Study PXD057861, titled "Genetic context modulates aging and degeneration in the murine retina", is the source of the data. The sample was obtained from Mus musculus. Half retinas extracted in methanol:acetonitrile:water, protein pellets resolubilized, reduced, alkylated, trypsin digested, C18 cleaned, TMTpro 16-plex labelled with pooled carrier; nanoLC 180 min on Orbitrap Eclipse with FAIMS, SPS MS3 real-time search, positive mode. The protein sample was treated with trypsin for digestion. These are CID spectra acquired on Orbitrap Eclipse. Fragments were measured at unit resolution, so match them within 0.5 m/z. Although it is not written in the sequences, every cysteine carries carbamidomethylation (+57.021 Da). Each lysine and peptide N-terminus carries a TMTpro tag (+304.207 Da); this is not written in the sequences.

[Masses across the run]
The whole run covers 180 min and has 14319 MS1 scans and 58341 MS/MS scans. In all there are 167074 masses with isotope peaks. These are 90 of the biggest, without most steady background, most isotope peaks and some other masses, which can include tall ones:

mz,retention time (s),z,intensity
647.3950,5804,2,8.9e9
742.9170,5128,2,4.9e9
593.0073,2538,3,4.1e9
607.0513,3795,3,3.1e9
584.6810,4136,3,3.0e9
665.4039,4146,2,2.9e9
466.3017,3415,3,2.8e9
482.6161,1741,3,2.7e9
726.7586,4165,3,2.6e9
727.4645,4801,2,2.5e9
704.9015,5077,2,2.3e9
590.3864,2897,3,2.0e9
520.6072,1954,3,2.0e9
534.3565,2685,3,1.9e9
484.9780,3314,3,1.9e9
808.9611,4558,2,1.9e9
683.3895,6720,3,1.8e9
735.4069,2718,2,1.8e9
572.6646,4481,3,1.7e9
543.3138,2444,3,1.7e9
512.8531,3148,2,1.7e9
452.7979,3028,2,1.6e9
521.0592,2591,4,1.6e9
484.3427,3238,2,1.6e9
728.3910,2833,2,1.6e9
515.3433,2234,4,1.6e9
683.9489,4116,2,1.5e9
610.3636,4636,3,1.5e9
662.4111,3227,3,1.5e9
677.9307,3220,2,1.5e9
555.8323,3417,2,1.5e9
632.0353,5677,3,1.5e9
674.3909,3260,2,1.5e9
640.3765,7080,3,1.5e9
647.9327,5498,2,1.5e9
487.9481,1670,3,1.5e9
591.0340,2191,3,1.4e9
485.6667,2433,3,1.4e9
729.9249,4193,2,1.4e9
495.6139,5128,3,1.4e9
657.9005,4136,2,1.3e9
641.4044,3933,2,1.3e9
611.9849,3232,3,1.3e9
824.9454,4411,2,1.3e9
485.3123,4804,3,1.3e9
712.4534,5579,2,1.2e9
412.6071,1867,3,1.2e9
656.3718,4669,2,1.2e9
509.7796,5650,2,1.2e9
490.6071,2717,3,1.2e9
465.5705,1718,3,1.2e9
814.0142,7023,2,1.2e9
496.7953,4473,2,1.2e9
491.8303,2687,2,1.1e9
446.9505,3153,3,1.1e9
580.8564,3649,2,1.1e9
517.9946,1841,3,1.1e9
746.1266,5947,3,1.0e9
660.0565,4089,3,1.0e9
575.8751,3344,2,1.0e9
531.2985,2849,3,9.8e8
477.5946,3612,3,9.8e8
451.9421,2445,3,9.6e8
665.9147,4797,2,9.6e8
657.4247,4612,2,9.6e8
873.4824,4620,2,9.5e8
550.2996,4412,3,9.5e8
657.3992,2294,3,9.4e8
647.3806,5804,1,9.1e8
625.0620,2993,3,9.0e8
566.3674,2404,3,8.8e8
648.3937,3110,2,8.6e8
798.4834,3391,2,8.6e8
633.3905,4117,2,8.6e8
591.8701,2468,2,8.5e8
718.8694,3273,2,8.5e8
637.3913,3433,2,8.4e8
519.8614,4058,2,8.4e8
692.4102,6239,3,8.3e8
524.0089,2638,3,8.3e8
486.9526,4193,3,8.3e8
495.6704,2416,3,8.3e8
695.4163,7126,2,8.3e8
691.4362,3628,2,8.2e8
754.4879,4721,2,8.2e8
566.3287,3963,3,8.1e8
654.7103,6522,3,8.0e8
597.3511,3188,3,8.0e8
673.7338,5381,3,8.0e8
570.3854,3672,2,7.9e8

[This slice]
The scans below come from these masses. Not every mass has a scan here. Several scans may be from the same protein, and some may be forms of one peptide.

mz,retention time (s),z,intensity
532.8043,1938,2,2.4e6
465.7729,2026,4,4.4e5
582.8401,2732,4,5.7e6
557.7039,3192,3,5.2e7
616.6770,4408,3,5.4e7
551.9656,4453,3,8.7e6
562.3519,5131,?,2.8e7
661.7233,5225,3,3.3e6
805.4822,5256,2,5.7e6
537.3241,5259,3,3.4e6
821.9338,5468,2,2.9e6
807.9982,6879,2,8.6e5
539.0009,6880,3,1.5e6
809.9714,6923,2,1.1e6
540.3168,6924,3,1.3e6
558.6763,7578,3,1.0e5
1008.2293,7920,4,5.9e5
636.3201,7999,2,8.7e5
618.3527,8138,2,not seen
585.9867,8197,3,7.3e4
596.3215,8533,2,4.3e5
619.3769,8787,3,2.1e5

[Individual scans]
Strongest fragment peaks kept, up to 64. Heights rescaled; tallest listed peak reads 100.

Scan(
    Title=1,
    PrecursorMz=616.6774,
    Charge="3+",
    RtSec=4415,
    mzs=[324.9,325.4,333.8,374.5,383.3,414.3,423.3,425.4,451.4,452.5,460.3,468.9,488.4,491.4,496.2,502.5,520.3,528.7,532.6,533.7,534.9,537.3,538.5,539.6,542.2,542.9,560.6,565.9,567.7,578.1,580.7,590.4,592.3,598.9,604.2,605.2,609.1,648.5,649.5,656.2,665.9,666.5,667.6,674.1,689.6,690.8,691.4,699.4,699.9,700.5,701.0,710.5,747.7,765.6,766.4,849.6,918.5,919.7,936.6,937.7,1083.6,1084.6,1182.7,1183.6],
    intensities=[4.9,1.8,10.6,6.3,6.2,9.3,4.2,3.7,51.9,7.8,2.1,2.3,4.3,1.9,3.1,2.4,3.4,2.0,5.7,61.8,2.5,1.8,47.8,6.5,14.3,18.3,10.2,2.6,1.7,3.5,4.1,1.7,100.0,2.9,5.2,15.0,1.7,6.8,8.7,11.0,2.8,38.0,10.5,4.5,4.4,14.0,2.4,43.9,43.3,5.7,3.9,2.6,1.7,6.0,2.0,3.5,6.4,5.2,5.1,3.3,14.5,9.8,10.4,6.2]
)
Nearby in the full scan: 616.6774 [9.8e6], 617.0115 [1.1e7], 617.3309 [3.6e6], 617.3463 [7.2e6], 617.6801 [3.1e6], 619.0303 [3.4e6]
Proposed sequence: GVVECSFVQSK (almost certain, 99%)
Protein: Malate dehydrogenase, mitochondrial (Mdh2, P08249)
Annotated peaks:
mz,ion
451.4,y1
538.5,y2
666.5,y3
333.8,y3++
765.6,y4
383.3,y4++
560.6,b3
689.6,b4
849.6,b5
425.4,b5++
936.6,b6
468.9,b6++
1083.6,b7
542.2,b7++
1182.7,b8
592.3,b8++
656.2,b9++
699.4,b10++
648.5,y3-H2O
649.5,y3-NH3
918.5,b6-H2O
533.7,b7-H2O++
452.5,y1 isotope
539.6,y2 isotope
667.6,y3 isotope
766.4,y4 isotope
937.7,b6 isotope
1084.6,b7 isotope
1183.6,b8 isotope

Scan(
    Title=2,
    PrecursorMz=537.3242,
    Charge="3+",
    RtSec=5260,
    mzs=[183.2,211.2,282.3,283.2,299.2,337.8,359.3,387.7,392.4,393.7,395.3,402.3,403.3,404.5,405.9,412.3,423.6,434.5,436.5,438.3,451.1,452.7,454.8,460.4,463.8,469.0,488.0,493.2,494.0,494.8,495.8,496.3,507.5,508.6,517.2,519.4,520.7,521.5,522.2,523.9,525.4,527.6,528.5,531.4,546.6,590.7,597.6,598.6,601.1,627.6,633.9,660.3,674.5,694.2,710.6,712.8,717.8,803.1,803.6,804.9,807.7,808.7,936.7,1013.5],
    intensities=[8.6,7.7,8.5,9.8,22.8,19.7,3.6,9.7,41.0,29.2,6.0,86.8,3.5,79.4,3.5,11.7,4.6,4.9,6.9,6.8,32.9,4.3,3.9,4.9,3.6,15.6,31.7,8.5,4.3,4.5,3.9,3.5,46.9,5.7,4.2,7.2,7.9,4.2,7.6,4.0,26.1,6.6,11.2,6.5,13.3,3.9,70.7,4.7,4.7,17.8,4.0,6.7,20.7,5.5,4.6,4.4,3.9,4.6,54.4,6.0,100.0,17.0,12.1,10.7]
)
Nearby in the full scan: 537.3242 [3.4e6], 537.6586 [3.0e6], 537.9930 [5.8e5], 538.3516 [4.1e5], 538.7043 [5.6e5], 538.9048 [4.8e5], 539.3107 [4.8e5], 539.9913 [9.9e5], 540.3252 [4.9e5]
Proposed sequence: SPGQEPIPIVLR (almost certain, 99%)
Protein: a variant or close relative of Rho GTPase-activating protein 1 (Arhgap1, Q5FWK3)
Annotated peaks:
mz,ion
597.6,y5
710.6,y6
807.7,y7
404.5,y7++
936.7,y8
469.0,y8++
392.4,b1
546.6,b3
674.5,b4
337.8,b4++
803.6,b5
402.3,b5++
451.1,b6++
507.5,b7++
528.5,b3-H2O
598.6,y5 isotope
808.7,y7 isotope

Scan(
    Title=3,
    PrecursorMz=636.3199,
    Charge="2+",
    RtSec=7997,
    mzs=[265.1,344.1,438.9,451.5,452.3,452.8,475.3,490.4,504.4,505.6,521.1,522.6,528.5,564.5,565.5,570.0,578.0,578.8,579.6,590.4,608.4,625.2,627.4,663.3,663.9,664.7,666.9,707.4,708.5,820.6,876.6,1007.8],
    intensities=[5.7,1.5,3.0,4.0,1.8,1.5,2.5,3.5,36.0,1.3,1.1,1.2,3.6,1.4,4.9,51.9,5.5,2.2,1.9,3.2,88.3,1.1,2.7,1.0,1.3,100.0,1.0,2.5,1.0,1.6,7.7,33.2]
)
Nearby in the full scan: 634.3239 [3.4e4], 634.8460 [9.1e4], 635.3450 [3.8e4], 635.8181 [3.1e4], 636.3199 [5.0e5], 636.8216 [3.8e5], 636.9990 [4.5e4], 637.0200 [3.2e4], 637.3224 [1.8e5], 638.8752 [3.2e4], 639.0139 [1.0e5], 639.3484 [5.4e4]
Proposed sequence: FLVPDMMD (almost certain, 99%)
Protein: KH domain-containing, RNA-binding, signal transduction-associated protein 1 (Khdrbs1, Q60749)
Annotated peaks:
mz,ion
265.1,y2
608.4,y5
707.4,y6
565.5,b2
664.7,b3
876.6,b5
1007.8,b6
590.4,y5-H2O
627.4,p-H2O++
708.5,y6 isotope

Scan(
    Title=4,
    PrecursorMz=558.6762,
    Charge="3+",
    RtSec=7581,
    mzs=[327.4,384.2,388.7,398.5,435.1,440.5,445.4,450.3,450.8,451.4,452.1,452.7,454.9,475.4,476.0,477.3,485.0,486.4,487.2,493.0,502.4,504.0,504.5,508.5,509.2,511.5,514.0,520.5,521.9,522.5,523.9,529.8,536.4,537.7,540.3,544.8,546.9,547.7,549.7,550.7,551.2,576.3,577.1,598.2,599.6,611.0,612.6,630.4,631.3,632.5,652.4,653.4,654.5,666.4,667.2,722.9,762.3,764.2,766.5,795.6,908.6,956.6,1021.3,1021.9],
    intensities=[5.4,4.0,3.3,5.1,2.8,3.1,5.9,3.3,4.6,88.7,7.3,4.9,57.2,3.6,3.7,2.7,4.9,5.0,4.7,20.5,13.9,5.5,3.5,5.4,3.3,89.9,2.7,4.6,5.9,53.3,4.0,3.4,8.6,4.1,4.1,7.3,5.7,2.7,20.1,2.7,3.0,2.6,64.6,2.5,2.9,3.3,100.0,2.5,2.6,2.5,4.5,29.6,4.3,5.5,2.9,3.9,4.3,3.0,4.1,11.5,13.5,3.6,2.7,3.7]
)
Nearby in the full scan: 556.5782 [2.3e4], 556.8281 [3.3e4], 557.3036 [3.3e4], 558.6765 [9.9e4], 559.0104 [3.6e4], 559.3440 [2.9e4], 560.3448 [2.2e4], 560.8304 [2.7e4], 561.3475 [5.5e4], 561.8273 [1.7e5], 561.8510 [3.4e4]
Proposed sequence: DLVYILMAK (almost certain, 99%)
Protein: Integrator complex subunit 8 (Ints8, Q80V86)
Annotated peaks:
mz,ion
451.4,y1
522.5,y2
653.4,y3
766.5,y4
521.9,y6++
795.6,b4
908.6,b5
454.9,b5++
511.5,b6++
577.1,b7++
612.6,b8++
502.4,b6-H2O++
654.5,y3 isotope

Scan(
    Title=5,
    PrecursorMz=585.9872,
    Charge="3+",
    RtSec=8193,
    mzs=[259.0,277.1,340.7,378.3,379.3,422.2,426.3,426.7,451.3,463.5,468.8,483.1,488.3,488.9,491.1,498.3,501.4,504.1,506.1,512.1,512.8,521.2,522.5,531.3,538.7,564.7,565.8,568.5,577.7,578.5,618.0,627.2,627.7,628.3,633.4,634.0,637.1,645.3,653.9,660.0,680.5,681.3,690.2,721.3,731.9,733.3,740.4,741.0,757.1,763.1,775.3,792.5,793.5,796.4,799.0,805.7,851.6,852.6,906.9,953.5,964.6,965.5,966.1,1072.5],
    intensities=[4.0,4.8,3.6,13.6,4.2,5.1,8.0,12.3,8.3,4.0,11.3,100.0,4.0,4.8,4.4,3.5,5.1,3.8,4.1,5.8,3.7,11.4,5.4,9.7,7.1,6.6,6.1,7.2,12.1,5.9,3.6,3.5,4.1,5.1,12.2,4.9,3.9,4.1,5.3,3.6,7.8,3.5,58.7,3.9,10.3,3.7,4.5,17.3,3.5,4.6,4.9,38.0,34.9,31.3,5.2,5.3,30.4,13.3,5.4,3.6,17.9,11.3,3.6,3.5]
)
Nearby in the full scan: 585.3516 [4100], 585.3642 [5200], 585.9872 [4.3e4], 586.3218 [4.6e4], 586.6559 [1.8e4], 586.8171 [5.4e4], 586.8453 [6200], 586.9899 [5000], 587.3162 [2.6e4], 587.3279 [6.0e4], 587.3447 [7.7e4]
Proposed sequence: LYVGNIPFGITEE (highly likely, 90%)
Protein: Splicing factor U2AF 65 kDa subunit (U2af2, P26369)
Annotated peaks:
mz,ion
378.3,y3
792.5,y7
680.5,b3
851.6,b5
426.3,b5++
964.6,b6
483.1,b6++
633.4,b9++
690.2,b10++
796.4,b12-H2O++
531.3,b7++ or y5-NH3
379.3,y3 isotope
852.6,b5 isotope
965.5,b6 isotope

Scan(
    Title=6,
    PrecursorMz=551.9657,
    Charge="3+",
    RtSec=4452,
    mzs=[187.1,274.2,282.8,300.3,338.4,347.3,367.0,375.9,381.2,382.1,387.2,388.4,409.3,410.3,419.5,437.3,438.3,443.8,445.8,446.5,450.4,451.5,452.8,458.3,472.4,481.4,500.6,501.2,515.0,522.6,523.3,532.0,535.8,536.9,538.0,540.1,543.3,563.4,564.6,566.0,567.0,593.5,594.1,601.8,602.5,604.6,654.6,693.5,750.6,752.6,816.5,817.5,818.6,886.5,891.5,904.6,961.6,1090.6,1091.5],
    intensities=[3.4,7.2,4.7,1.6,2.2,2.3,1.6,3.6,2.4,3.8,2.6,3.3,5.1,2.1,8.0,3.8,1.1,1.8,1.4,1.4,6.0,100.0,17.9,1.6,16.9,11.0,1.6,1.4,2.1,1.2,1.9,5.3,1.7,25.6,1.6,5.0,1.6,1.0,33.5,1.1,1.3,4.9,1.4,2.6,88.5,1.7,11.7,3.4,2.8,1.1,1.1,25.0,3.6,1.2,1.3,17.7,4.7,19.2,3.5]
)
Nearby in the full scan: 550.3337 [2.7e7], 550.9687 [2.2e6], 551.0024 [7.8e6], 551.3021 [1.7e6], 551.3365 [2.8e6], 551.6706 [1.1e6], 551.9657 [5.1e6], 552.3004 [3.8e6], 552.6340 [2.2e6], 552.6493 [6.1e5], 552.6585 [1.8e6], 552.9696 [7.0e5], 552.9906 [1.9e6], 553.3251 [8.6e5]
Proposed sequence: SMMYSGELK (more likely than not, 75%); or AM(ox)MYSGELK (less likely, 10%)
The evidence is split between these peptides.
Protein: Inosine-5'-monophosphate dehydrogenase 1 (Impdh1, P50096), if the peptide is right
Annotated peaks (best match):
mz,ion
451.5,y1
564.6,y2
282.8,y2++
693.5,y3
347.3,y3++
750.6,y4
375.9,y4++
419.5,y5++
654.6,b3
817.5,b4
409.3,b4++
904.6,b5
452.8,b5++
961.6,b6
481.4,b6++
1090.6,b7
602.5,b8++
472.4,b6-H2O++
536.9,b7-H2O++
593.5,b8-H2O++
818.6,b4 isotope
1091.5,b7 isotope

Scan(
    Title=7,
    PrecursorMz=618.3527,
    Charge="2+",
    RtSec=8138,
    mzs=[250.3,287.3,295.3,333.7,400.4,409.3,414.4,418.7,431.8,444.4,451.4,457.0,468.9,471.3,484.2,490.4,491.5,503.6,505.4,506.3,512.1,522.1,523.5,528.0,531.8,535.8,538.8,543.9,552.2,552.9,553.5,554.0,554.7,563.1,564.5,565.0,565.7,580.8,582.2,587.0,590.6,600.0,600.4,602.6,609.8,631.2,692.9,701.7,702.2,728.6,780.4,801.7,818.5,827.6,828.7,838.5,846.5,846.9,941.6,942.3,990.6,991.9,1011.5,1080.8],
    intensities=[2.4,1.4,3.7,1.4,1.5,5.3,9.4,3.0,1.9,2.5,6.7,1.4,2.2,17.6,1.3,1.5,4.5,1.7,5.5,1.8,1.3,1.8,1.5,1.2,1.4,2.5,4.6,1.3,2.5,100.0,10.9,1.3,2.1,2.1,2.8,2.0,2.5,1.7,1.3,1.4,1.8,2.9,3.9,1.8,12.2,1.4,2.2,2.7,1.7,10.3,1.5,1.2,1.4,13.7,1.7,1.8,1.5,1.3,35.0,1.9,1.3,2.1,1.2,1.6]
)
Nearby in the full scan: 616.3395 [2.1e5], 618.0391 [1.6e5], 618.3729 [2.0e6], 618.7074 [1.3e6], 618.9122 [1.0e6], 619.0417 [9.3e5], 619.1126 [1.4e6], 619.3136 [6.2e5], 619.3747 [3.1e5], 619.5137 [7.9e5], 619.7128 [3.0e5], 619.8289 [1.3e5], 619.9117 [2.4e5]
Proposed sequence: IFYVNYL (highly likely, 95%)
Protein: Rho GTPase-activating protein 1 (Arhgap1, Q5FWK3)
Annotated peaks:
mz,ion
295.3,y2
409.3,y3
728.6,b3
827.6,b4
941.6,b5
609.8,p-H2O++
828.7,b4 isotope

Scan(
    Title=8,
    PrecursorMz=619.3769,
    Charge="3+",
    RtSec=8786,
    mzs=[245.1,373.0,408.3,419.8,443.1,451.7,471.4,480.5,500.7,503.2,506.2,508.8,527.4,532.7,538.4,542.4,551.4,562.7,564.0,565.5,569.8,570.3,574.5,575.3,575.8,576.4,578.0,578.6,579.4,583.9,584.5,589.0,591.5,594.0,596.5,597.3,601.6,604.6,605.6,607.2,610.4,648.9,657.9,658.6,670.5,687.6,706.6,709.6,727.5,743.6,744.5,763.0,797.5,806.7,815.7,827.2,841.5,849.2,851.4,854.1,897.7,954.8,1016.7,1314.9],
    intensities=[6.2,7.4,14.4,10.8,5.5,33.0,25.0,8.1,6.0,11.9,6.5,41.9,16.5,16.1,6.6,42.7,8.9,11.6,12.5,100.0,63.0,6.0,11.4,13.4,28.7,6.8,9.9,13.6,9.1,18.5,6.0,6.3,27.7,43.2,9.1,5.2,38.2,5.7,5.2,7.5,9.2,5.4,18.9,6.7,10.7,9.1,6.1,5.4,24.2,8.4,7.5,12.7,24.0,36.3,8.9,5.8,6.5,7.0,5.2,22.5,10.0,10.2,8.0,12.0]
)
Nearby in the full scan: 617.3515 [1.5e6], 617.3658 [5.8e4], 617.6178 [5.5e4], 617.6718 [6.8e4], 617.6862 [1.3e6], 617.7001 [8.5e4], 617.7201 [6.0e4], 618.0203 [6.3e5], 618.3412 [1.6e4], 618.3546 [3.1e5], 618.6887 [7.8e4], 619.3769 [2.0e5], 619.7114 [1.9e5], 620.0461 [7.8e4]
Proposed sequence: VAVLGASGGIGQPLSLL (highly likely, 90%)
Protein: Malate dehydrogenase, mitochondrial (Mdh2, P08249)
Annotated peaks:
mz,ion
245.1,y2
542.4,y5
670.5,y6
727.5,y7
897.7,y9
954.8,y10
574.5,b3
687.6,b4
815.7,b6
408.3,b6++
480.5,b8++
1016.7,b9
508.8,b9++
565.5,b10++
594.0,b11++
1314.9,b12
657.9,b12++
706.6,b13++
763.0,b14++
806.7,b15++
709.6,y7-H2O
471.4,b8-H2O++
648.9,b12-H2O++
854.1,b16-H2O++
797.5,b6-H2O or b15-H2O++

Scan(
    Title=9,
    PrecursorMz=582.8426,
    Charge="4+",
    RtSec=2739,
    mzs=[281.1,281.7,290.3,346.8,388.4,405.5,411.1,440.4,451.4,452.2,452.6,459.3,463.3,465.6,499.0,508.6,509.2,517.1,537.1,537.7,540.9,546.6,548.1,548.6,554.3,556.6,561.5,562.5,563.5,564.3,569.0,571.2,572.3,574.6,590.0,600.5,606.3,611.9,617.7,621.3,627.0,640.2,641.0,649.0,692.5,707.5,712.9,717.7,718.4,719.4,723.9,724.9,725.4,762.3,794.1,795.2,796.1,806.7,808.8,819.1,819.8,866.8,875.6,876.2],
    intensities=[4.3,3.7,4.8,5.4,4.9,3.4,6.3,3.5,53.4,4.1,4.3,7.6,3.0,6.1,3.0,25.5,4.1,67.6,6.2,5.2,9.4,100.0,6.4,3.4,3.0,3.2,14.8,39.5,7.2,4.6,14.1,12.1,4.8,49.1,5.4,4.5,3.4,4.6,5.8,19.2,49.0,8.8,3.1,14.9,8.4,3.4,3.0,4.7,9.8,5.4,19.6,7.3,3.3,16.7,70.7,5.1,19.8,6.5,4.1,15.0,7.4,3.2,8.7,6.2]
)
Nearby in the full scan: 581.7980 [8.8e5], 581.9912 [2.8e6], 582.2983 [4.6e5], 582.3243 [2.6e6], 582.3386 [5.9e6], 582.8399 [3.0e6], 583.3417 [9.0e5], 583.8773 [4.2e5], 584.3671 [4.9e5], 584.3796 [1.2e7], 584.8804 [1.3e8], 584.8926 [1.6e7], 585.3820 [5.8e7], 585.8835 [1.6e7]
Proposed sequence: ASHKPTYENLQK (almost certain, 99%)
Protein: ADP-ribose glycohydrolase OARD1 (Oard1, Q8R5F3)
Annotated peaks:
mz,ion
451.4,y1
692.5,y3
649.0,y8++
463.3,b2
517.1,b4++
762.3,b8++
508.6,b8+++
819.1,b9++
546.6,b9+++
875.6,b10++
627.0,b11+++
561.5,y2-H2O

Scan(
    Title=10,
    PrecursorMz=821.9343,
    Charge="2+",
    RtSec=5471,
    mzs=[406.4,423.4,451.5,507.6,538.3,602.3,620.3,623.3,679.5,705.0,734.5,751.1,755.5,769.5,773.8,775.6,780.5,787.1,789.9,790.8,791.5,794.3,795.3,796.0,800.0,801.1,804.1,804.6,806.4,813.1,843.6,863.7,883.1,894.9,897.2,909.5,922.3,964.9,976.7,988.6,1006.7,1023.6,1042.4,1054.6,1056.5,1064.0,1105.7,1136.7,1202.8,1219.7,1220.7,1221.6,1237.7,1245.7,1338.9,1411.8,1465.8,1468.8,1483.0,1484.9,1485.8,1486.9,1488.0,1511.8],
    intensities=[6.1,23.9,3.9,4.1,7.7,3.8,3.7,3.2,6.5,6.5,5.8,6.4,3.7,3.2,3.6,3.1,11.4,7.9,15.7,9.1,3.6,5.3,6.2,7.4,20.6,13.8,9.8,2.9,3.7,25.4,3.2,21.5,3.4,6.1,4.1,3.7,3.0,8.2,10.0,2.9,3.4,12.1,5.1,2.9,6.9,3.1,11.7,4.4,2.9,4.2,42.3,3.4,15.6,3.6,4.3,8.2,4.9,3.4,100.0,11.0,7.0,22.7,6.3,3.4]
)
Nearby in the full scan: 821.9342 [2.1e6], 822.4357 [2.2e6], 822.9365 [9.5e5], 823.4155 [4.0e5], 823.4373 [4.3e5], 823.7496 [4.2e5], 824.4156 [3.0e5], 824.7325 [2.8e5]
Proposed sequence: TTINEIEDTFR (almost certain, 99%)
Protein: V-type proton ATPase subunit F (Atp6v1f, Q9D1K2)
Annotated peaks:
mz,ion
423.4,y3
538.3,y4
780.5,y6
909.5,y7
1023.6,y8
1136.7,y9
1237.7,y10
406.4,b1
734.5,b4
863.7,b5
976.7,b6
1105.7,b7
1220.7,b8
1468.8,b10
1219.7,y10-H2O
1202.8,b8-H2O
813.1,p-H2O++
1221.6,b8 isotope

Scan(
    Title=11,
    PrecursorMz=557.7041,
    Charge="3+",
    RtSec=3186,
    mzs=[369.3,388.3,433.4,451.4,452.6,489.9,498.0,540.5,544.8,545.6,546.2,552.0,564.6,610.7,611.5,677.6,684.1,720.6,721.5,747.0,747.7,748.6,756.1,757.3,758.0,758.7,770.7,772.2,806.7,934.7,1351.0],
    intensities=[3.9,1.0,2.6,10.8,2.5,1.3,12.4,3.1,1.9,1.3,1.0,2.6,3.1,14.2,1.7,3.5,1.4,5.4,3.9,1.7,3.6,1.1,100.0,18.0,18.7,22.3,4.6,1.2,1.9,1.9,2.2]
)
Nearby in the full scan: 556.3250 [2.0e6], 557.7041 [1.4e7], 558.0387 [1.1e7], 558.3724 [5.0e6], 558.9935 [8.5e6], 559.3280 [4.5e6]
Proposed sequence: KAGLLEK (more likely than not, 75%)
Protein: Arginase-1 (Arg1, Q61176), if the peptide is right
Annotated peaks:
mz,ion
451.4,y1
806.7,y4
934.7,y6
369.3,b1++
610.7,b6++
552.0,p-H2O+++
452.6,y1 isotope

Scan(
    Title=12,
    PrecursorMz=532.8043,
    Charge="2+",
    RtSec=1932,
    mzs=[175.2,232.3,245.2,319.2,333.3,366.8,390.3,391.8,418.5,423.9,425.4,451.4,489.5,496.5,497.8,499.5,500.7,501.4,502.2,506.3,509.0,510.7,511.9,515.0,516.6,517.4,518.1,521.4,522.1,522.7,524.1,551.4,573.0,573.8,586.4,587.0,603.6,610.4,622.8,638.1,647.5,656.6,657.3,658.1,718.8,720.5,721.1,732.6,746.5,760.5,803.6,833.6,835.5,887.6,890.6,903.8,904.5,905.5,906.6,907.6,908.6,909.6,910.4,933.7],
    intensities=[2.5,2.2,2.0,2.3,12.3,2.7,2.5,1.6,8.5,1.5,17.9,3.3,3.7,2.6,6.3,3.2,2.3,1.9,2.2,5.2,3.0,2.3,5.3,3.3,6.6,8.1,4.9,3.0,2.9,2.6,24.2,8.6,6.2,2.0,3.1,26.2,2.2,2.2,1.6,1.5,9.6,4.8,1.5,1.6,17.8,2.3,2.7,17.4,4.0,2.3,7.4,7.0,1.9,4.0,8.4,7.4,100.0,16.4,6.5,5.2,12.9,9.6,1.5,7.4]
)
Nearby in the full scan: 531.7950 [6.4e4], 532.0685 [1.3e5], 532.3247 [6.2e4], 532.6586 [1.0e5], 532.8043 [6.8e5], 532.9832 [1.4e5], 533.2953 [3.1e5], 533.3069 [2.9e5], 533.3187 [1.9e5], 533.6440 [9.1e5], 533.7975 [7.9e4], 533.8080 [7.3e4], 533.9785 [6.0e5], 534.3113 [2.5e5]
Proposed sequence: IANEASR (highly likely, 85%)
Protein: Histone H2B type 2-E (H2bc21, Q64524)
Annotated peaks:
mz,ion
175.2,y1
333.3,y3
647.5,y6
418.5,b1
489.5,b2
603.6,b3
732.6,b4
803.6,b5
890.6,b6
524.1,p-H2O++

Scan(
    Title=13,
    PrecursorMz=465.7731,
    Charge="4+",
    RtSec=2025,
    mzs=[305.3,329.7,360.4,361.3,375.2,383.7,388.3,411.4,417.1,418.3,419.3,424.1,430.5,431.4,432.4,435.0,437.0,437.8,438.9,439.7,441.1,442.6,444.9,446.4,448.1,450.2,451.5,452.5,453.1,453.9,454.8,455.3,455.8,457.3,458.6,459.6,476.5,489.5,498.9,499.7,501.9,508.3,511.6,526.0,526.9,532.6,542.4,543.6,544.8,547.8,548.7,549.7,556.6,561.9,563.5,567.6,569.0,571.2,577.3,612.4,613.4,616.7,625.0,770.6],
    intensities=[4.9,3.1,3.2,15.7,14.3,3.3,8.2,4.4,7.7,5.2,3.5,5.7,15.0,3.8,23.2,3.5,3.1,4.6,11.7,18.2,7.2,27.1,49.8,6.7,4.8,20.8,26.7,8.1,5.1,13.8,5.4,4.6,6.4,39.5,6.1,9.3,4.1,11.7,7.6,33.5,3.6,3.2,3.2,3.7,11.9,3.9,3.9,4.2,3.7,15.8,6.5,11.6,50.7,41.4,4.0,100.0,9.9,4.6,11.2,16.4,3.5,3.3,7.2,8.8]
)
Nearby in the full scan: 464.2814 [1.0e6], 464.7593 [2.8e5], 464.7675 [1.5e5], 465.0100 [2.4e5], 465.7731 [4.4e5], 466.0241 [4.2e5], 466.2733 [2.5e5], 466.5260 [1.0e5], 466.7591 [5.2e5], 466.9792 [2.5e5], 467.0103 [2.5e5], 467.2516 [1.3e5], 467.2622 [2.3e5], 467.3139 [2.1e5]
Proposed sequence: FCHNNKK (almost certain, 99%)
Protein: Eukaryotic translation initiation factor 5 (Eif5, P59325)
Annotated peaks:
mz,ion
451.5,y1
442.6,y2++
499.7,y3++
556.6,y4++
612.4,b2
375.2,b3++
432.4,b4++
489.5,b5++
452.5,y1 isotope
613.4,b2 isotope

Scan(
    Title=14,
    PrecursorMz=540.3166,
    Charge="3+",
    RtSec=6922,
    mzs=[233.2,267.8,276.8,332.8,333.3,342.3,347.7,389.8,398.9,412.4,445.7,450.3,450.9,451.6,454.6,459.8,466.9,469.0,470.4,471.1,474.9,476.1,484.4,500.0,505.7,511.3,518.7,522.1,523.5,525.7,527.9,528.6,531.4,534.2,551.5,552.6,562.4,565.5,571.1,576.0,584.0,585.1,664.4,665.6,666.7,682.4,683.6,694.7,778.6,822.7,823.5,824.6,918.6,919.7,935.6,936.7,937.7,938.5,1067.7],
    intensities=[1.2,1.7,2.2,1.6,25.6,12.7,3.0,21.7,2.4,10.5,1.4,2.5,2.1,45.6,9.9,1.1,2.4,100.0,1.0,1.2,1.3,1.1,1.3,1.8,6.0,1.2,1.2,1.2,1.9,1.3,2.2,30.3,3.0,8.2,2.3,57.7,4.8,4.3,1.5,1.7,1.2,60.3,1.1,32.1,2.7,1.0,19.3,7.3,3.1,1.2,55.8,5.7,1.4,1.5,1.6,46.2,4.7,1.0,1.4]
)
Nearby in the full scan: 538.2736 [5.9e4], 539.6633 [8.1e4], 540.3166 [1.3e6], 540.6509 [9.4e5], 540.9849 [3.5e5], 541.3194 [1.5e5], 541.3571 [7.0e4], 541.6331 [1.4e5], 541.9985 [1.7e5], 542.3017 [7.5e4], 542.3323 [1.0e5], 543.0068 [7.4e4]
Proposed sequence: FLEEIMTK (almost certain, 99%)
Protein: Inosine-5'-monophosphate dehydrogenase 2 (Impdh2, P24547)
Annotated peaks:
mz,ion
451.6,y1
552.6,y2
276.8,y2++
683.6,y3
342.3,y3++
398.9,y4++
527.9,y6++
565.5,b2
694.7,b3
823.5,b4
412.4,b4++
936.7,b5
469.0,b5++
665.6,y3-H2O
778.6,y4-H2O
389.8,y4-H2O++
454.6,y5-H2O++
824.6,b4 isotope
937.7,b5 isotope

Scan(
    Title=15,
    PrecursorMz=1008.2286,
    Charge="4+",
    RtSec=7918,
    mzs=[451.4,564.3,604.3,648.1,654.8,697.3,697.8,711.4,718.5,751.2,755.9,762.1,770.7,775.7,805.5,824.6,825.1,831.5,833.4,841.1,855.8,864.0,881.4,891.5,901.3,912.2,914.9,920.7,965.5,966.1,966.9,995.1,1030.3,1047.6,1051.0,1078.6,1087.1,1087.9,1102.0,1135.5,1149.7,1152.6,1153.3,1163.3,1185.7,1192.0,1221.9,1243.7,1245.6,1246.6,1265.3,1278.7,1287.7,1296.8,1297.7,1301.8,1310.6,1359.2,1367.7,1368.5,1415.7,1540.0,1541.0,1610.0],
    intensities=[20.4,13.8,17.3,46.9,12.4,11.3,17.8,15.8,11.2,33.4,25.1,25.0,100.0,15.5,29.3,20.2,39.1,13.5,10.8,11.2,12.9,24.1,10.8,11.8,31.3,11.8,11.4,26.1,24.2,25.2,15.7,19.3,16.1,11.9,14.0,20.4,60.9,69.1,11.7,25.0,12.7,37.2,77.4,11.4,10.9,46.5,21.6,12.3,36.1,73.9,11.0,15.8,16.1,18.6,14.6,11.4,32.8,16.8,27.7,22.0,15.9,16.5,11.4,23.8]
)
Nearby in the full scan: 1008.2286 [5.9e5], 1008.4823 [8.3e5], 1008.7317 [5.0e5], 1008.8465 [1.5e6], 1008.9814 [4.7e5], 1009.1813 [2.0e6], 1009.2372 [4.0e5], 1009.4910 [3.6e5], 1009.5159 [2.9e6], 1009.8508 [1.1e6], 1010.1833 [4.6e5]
Proposed sequence: WILDTDTFN(deam)EWMNEEDYEVSDDKSPVSR (more likely than not, 75%); or WILDTDTFNEWMNEEDYEVSDDKSPVSR picked at isotope +1 (less likely, 5%)
The extra dalton could be deamidation or an isotope peak.
Protein: SWI/SNF complex subunit SMARCC2 (Smarcc2, Q6PDG5), if the peptide is right
Annotated peaks (best match):
mz,ion
648.1,y9++
901.3,y13++
965.5,y14++
1030.3,y15++
1087.1,y16++
1152.6,y17++
1245.6,y18++
1310.6,y19++
1367.7,y20++
912.2,y20+++
604.3,b2
1149.7,b7
1296.8,b8
1051.0,b14++
1278.7,b8-H2O
1297.7,b8 isotope

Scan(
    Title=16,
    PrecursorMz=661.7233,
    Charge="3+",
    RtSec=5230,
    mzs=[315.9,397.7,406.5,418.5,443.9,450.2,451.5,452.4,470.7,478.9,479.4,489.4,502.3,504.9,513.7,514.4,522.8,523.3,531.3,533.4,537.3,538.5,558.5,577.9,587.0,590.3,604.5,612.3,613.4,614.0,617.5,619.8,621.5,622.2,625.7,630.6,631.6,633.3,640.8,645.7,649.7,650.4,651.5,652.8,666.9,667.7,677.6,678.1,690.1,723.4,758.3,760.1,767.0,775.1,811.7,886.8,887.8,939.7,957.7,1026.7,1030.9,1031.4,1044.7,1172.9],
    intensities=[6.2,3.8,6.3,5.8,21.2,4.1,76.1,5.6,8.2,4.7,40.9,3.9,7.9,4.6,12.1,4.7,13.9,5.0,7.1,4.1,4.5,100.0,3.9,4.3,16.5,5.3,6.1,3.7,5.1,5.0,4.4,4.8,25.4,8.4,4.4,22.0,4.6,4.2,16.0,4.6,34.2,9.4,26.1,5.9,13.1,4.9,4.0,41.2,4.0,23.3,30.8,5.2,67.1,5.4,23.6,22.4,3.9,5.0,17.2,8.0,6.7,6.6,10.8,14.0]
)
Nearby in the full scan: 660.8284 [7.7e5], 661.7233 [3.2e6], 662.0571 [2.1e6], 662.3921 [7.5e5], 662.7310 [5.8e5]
Proposed sequence: LLVQQASQCLSK (almost certain, 99%)
Protein: Heterogeneous nuclear ribonucleoprotein U-like protein 2 (Hnrnpul2, Q00PI9)
Annotated peaks:
mz,ion
451.5,y1
538.5,y2
651.5,y3
811.7,y4
406.5,y4++
1026.7,y6
613.4,y8++
677.6,y9++
418.5,b1
630.6,b3
886.8,b5
443.9,b5++
957.7,b6
479.4,b6++
1044.7,b7
522.8,b7++
1172.9,b8
587.0,b8++
666.9,b9++
723.4,b10++
767.0,b11++
577.9,b8-H2O++
758.3,b11-H2O++
513.7,y6++ or b7-H2O++
452.4,y1 isotope
631.6,b3 isotope
887.8,b5 isotope

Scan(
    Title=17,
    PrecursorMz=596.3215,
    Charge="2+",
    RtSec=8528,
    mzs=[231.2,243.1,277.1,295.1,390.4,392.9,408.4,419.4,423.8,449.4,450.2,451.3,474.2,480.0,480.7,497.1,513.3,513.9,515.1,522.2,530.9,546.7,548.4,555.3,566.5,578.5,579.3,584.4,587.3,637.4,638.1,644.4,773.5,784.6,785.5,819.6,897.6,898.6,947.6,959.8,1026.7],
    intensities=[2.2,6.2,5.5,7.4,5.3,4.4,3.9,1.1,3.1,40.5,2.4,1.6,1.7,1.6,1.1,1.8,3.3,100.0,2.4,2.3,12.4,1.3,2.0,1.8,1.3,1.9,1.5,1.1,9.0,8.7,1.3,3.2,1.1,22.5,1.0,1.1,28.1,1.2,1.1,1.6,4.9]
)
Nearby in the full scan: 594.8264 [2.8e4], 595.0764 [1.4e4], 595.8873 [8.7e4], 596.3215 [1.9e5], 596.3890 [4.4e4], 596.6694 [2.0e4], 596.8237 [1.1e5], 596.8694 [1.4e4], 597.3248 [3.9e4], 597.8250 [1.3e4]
Proposed sequence: NFAFLEF (almost certain, 99%)
Protein: Splicing factor U2AF 65 kDa subunit (U2af2, P26369)
Annotated peaks:
mz,ion
295.1,y2
408.4,y3
637.4,b3
784.6,b4
897.6,b5
1026.7,b6
277.1,y2-H2O
390.4,y3-H2O
548.4,b2-H2O
587.3,p-H2O++
785.5,b4 isotope
898.6,b5 isotope

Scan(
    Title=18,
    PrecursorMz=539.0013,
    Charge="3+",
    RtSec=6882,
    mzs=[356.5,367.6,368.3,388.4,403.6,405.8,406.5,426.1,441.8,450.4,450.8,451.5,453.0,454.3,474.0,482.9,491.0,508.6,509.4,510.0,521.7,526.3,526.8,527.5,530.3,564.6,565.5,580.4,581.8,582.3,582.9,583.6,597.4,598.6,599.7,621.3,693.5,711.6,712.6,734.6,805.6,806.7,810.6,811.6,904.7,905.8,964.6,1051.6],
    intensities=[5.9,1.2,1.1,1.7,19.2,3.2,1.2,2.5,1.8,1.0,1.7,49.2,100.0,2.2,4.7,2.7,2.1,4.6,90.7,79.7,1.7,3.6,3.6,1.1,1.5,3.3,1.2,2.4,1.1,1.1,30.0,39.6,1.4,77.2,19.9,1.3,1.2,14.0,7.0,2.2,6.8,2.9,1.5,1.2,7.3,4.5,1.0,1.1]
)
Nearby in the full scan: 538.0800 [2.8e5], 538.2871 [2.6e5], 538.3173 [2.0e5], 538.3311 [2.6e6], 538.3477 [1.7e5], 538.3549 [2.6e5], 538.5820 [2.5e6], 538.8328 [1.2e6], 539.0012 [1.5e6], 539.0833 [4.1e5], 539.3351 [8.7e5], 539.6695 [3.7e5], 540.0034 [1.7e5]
Proposed sequence: MGAGIAVLFK (almost certain, 99%)
Protein: ADP-ribose glycohydrolase OARD1 (Oard1, Q8R5F3)
Annotated peaks:
mz,ion
451.5,y1
598.6,y2
711.6,y3
356.5,y3++
564.6,b3
734.6,b5
805.6,b6
403.6,b6++
904.7,b7
453.0,b7++
509.4,b8++
582.9,b9++
565.5,b3 isotope
599.7,y2 isotope
712.6,y3 isotope
806.7,b6 isotope
905.8,b7 isotope

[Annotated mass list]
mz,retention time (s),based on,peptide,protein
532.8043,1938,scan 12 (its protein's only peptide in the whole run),IANEASR,H2bc21 (rests on one peptide)
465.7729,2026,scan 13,FCHNNKK,Eif5
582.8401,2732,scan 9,ASHKPTYENLQK,Oard1
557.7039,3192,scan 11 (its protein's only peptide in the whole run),KAGLLEK (uncertain),"Arg1, if the peptide is right (rests on one peptide)"
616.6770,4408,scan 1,GVVECSFVQSK,Mdh2
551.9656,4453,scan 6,SMMYSGELK (uncertain),"Impdh1, if the peptide is right"
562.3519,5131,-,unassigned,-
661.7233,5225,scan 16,LLVQQASQCLSK,Hnrnpul2
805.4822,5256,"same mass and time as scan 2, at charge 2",SPGQEPIPIVLR,a variant or close relative of Arhgap1
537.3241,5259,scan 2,SPGQEPIPIVLR,a variant or close relative of Arhgap1
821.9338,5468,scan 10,TTINEIEDTFR,Atp6v1f
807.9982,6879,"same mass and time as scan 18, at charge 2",MGAGIAVLFK,Oard1
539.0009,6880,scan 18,MGAGIAVLFK,Oard1
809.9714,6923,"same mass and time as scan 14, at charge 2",FLEEIMTK,Impdh2
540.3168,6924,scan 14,FLEEIMTK,Impdh2
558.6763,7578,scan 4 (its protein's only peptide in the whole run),DLVYILMAK,Ints8 (rests on one peptide)
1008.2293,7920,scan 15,WILDTDTFN(deam)EWMNEEDYEVSDDKSPVSR (uncertain),"Smarcc2, if the peptide is right"
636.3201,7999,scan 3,FLVPDMMD,Khdrbs1
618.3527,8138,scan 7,IFYVNYL,Arhgap1
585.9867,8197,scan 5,LYVGNIPFGITEE,U2af2
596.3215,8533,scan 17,NFAFLEF,U2af2
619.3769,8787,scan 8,VAVLGASGGIGQPLSLL,Mdh2

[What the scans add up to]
- Scans 1 and 8: 2 peptides of Malate dehydrogenase, mitochondrial (Mdh2, P08249). These scans cover residues 27-43 and 271-281 of its 338 residues.
- Scans 2 and 7: 2 peptides of Rho GTPase-activating protein 1 (Arhgap1, Q5FWK3) or of its close relatives.
- Scans 5 and 17: 2 peptides of Splicing factor U2AF 65 kDa subunit (U2af2, P26369). These scans cover residues 151-163 and 196-202 of its 475 residues.
- Scans 9 and 18: 2 peptides of ADP-ribose glycohydrolase OARD1 (Oard1, Q8R5F3). These scans cover residues 40-49 and 87-98 of its 152 residues.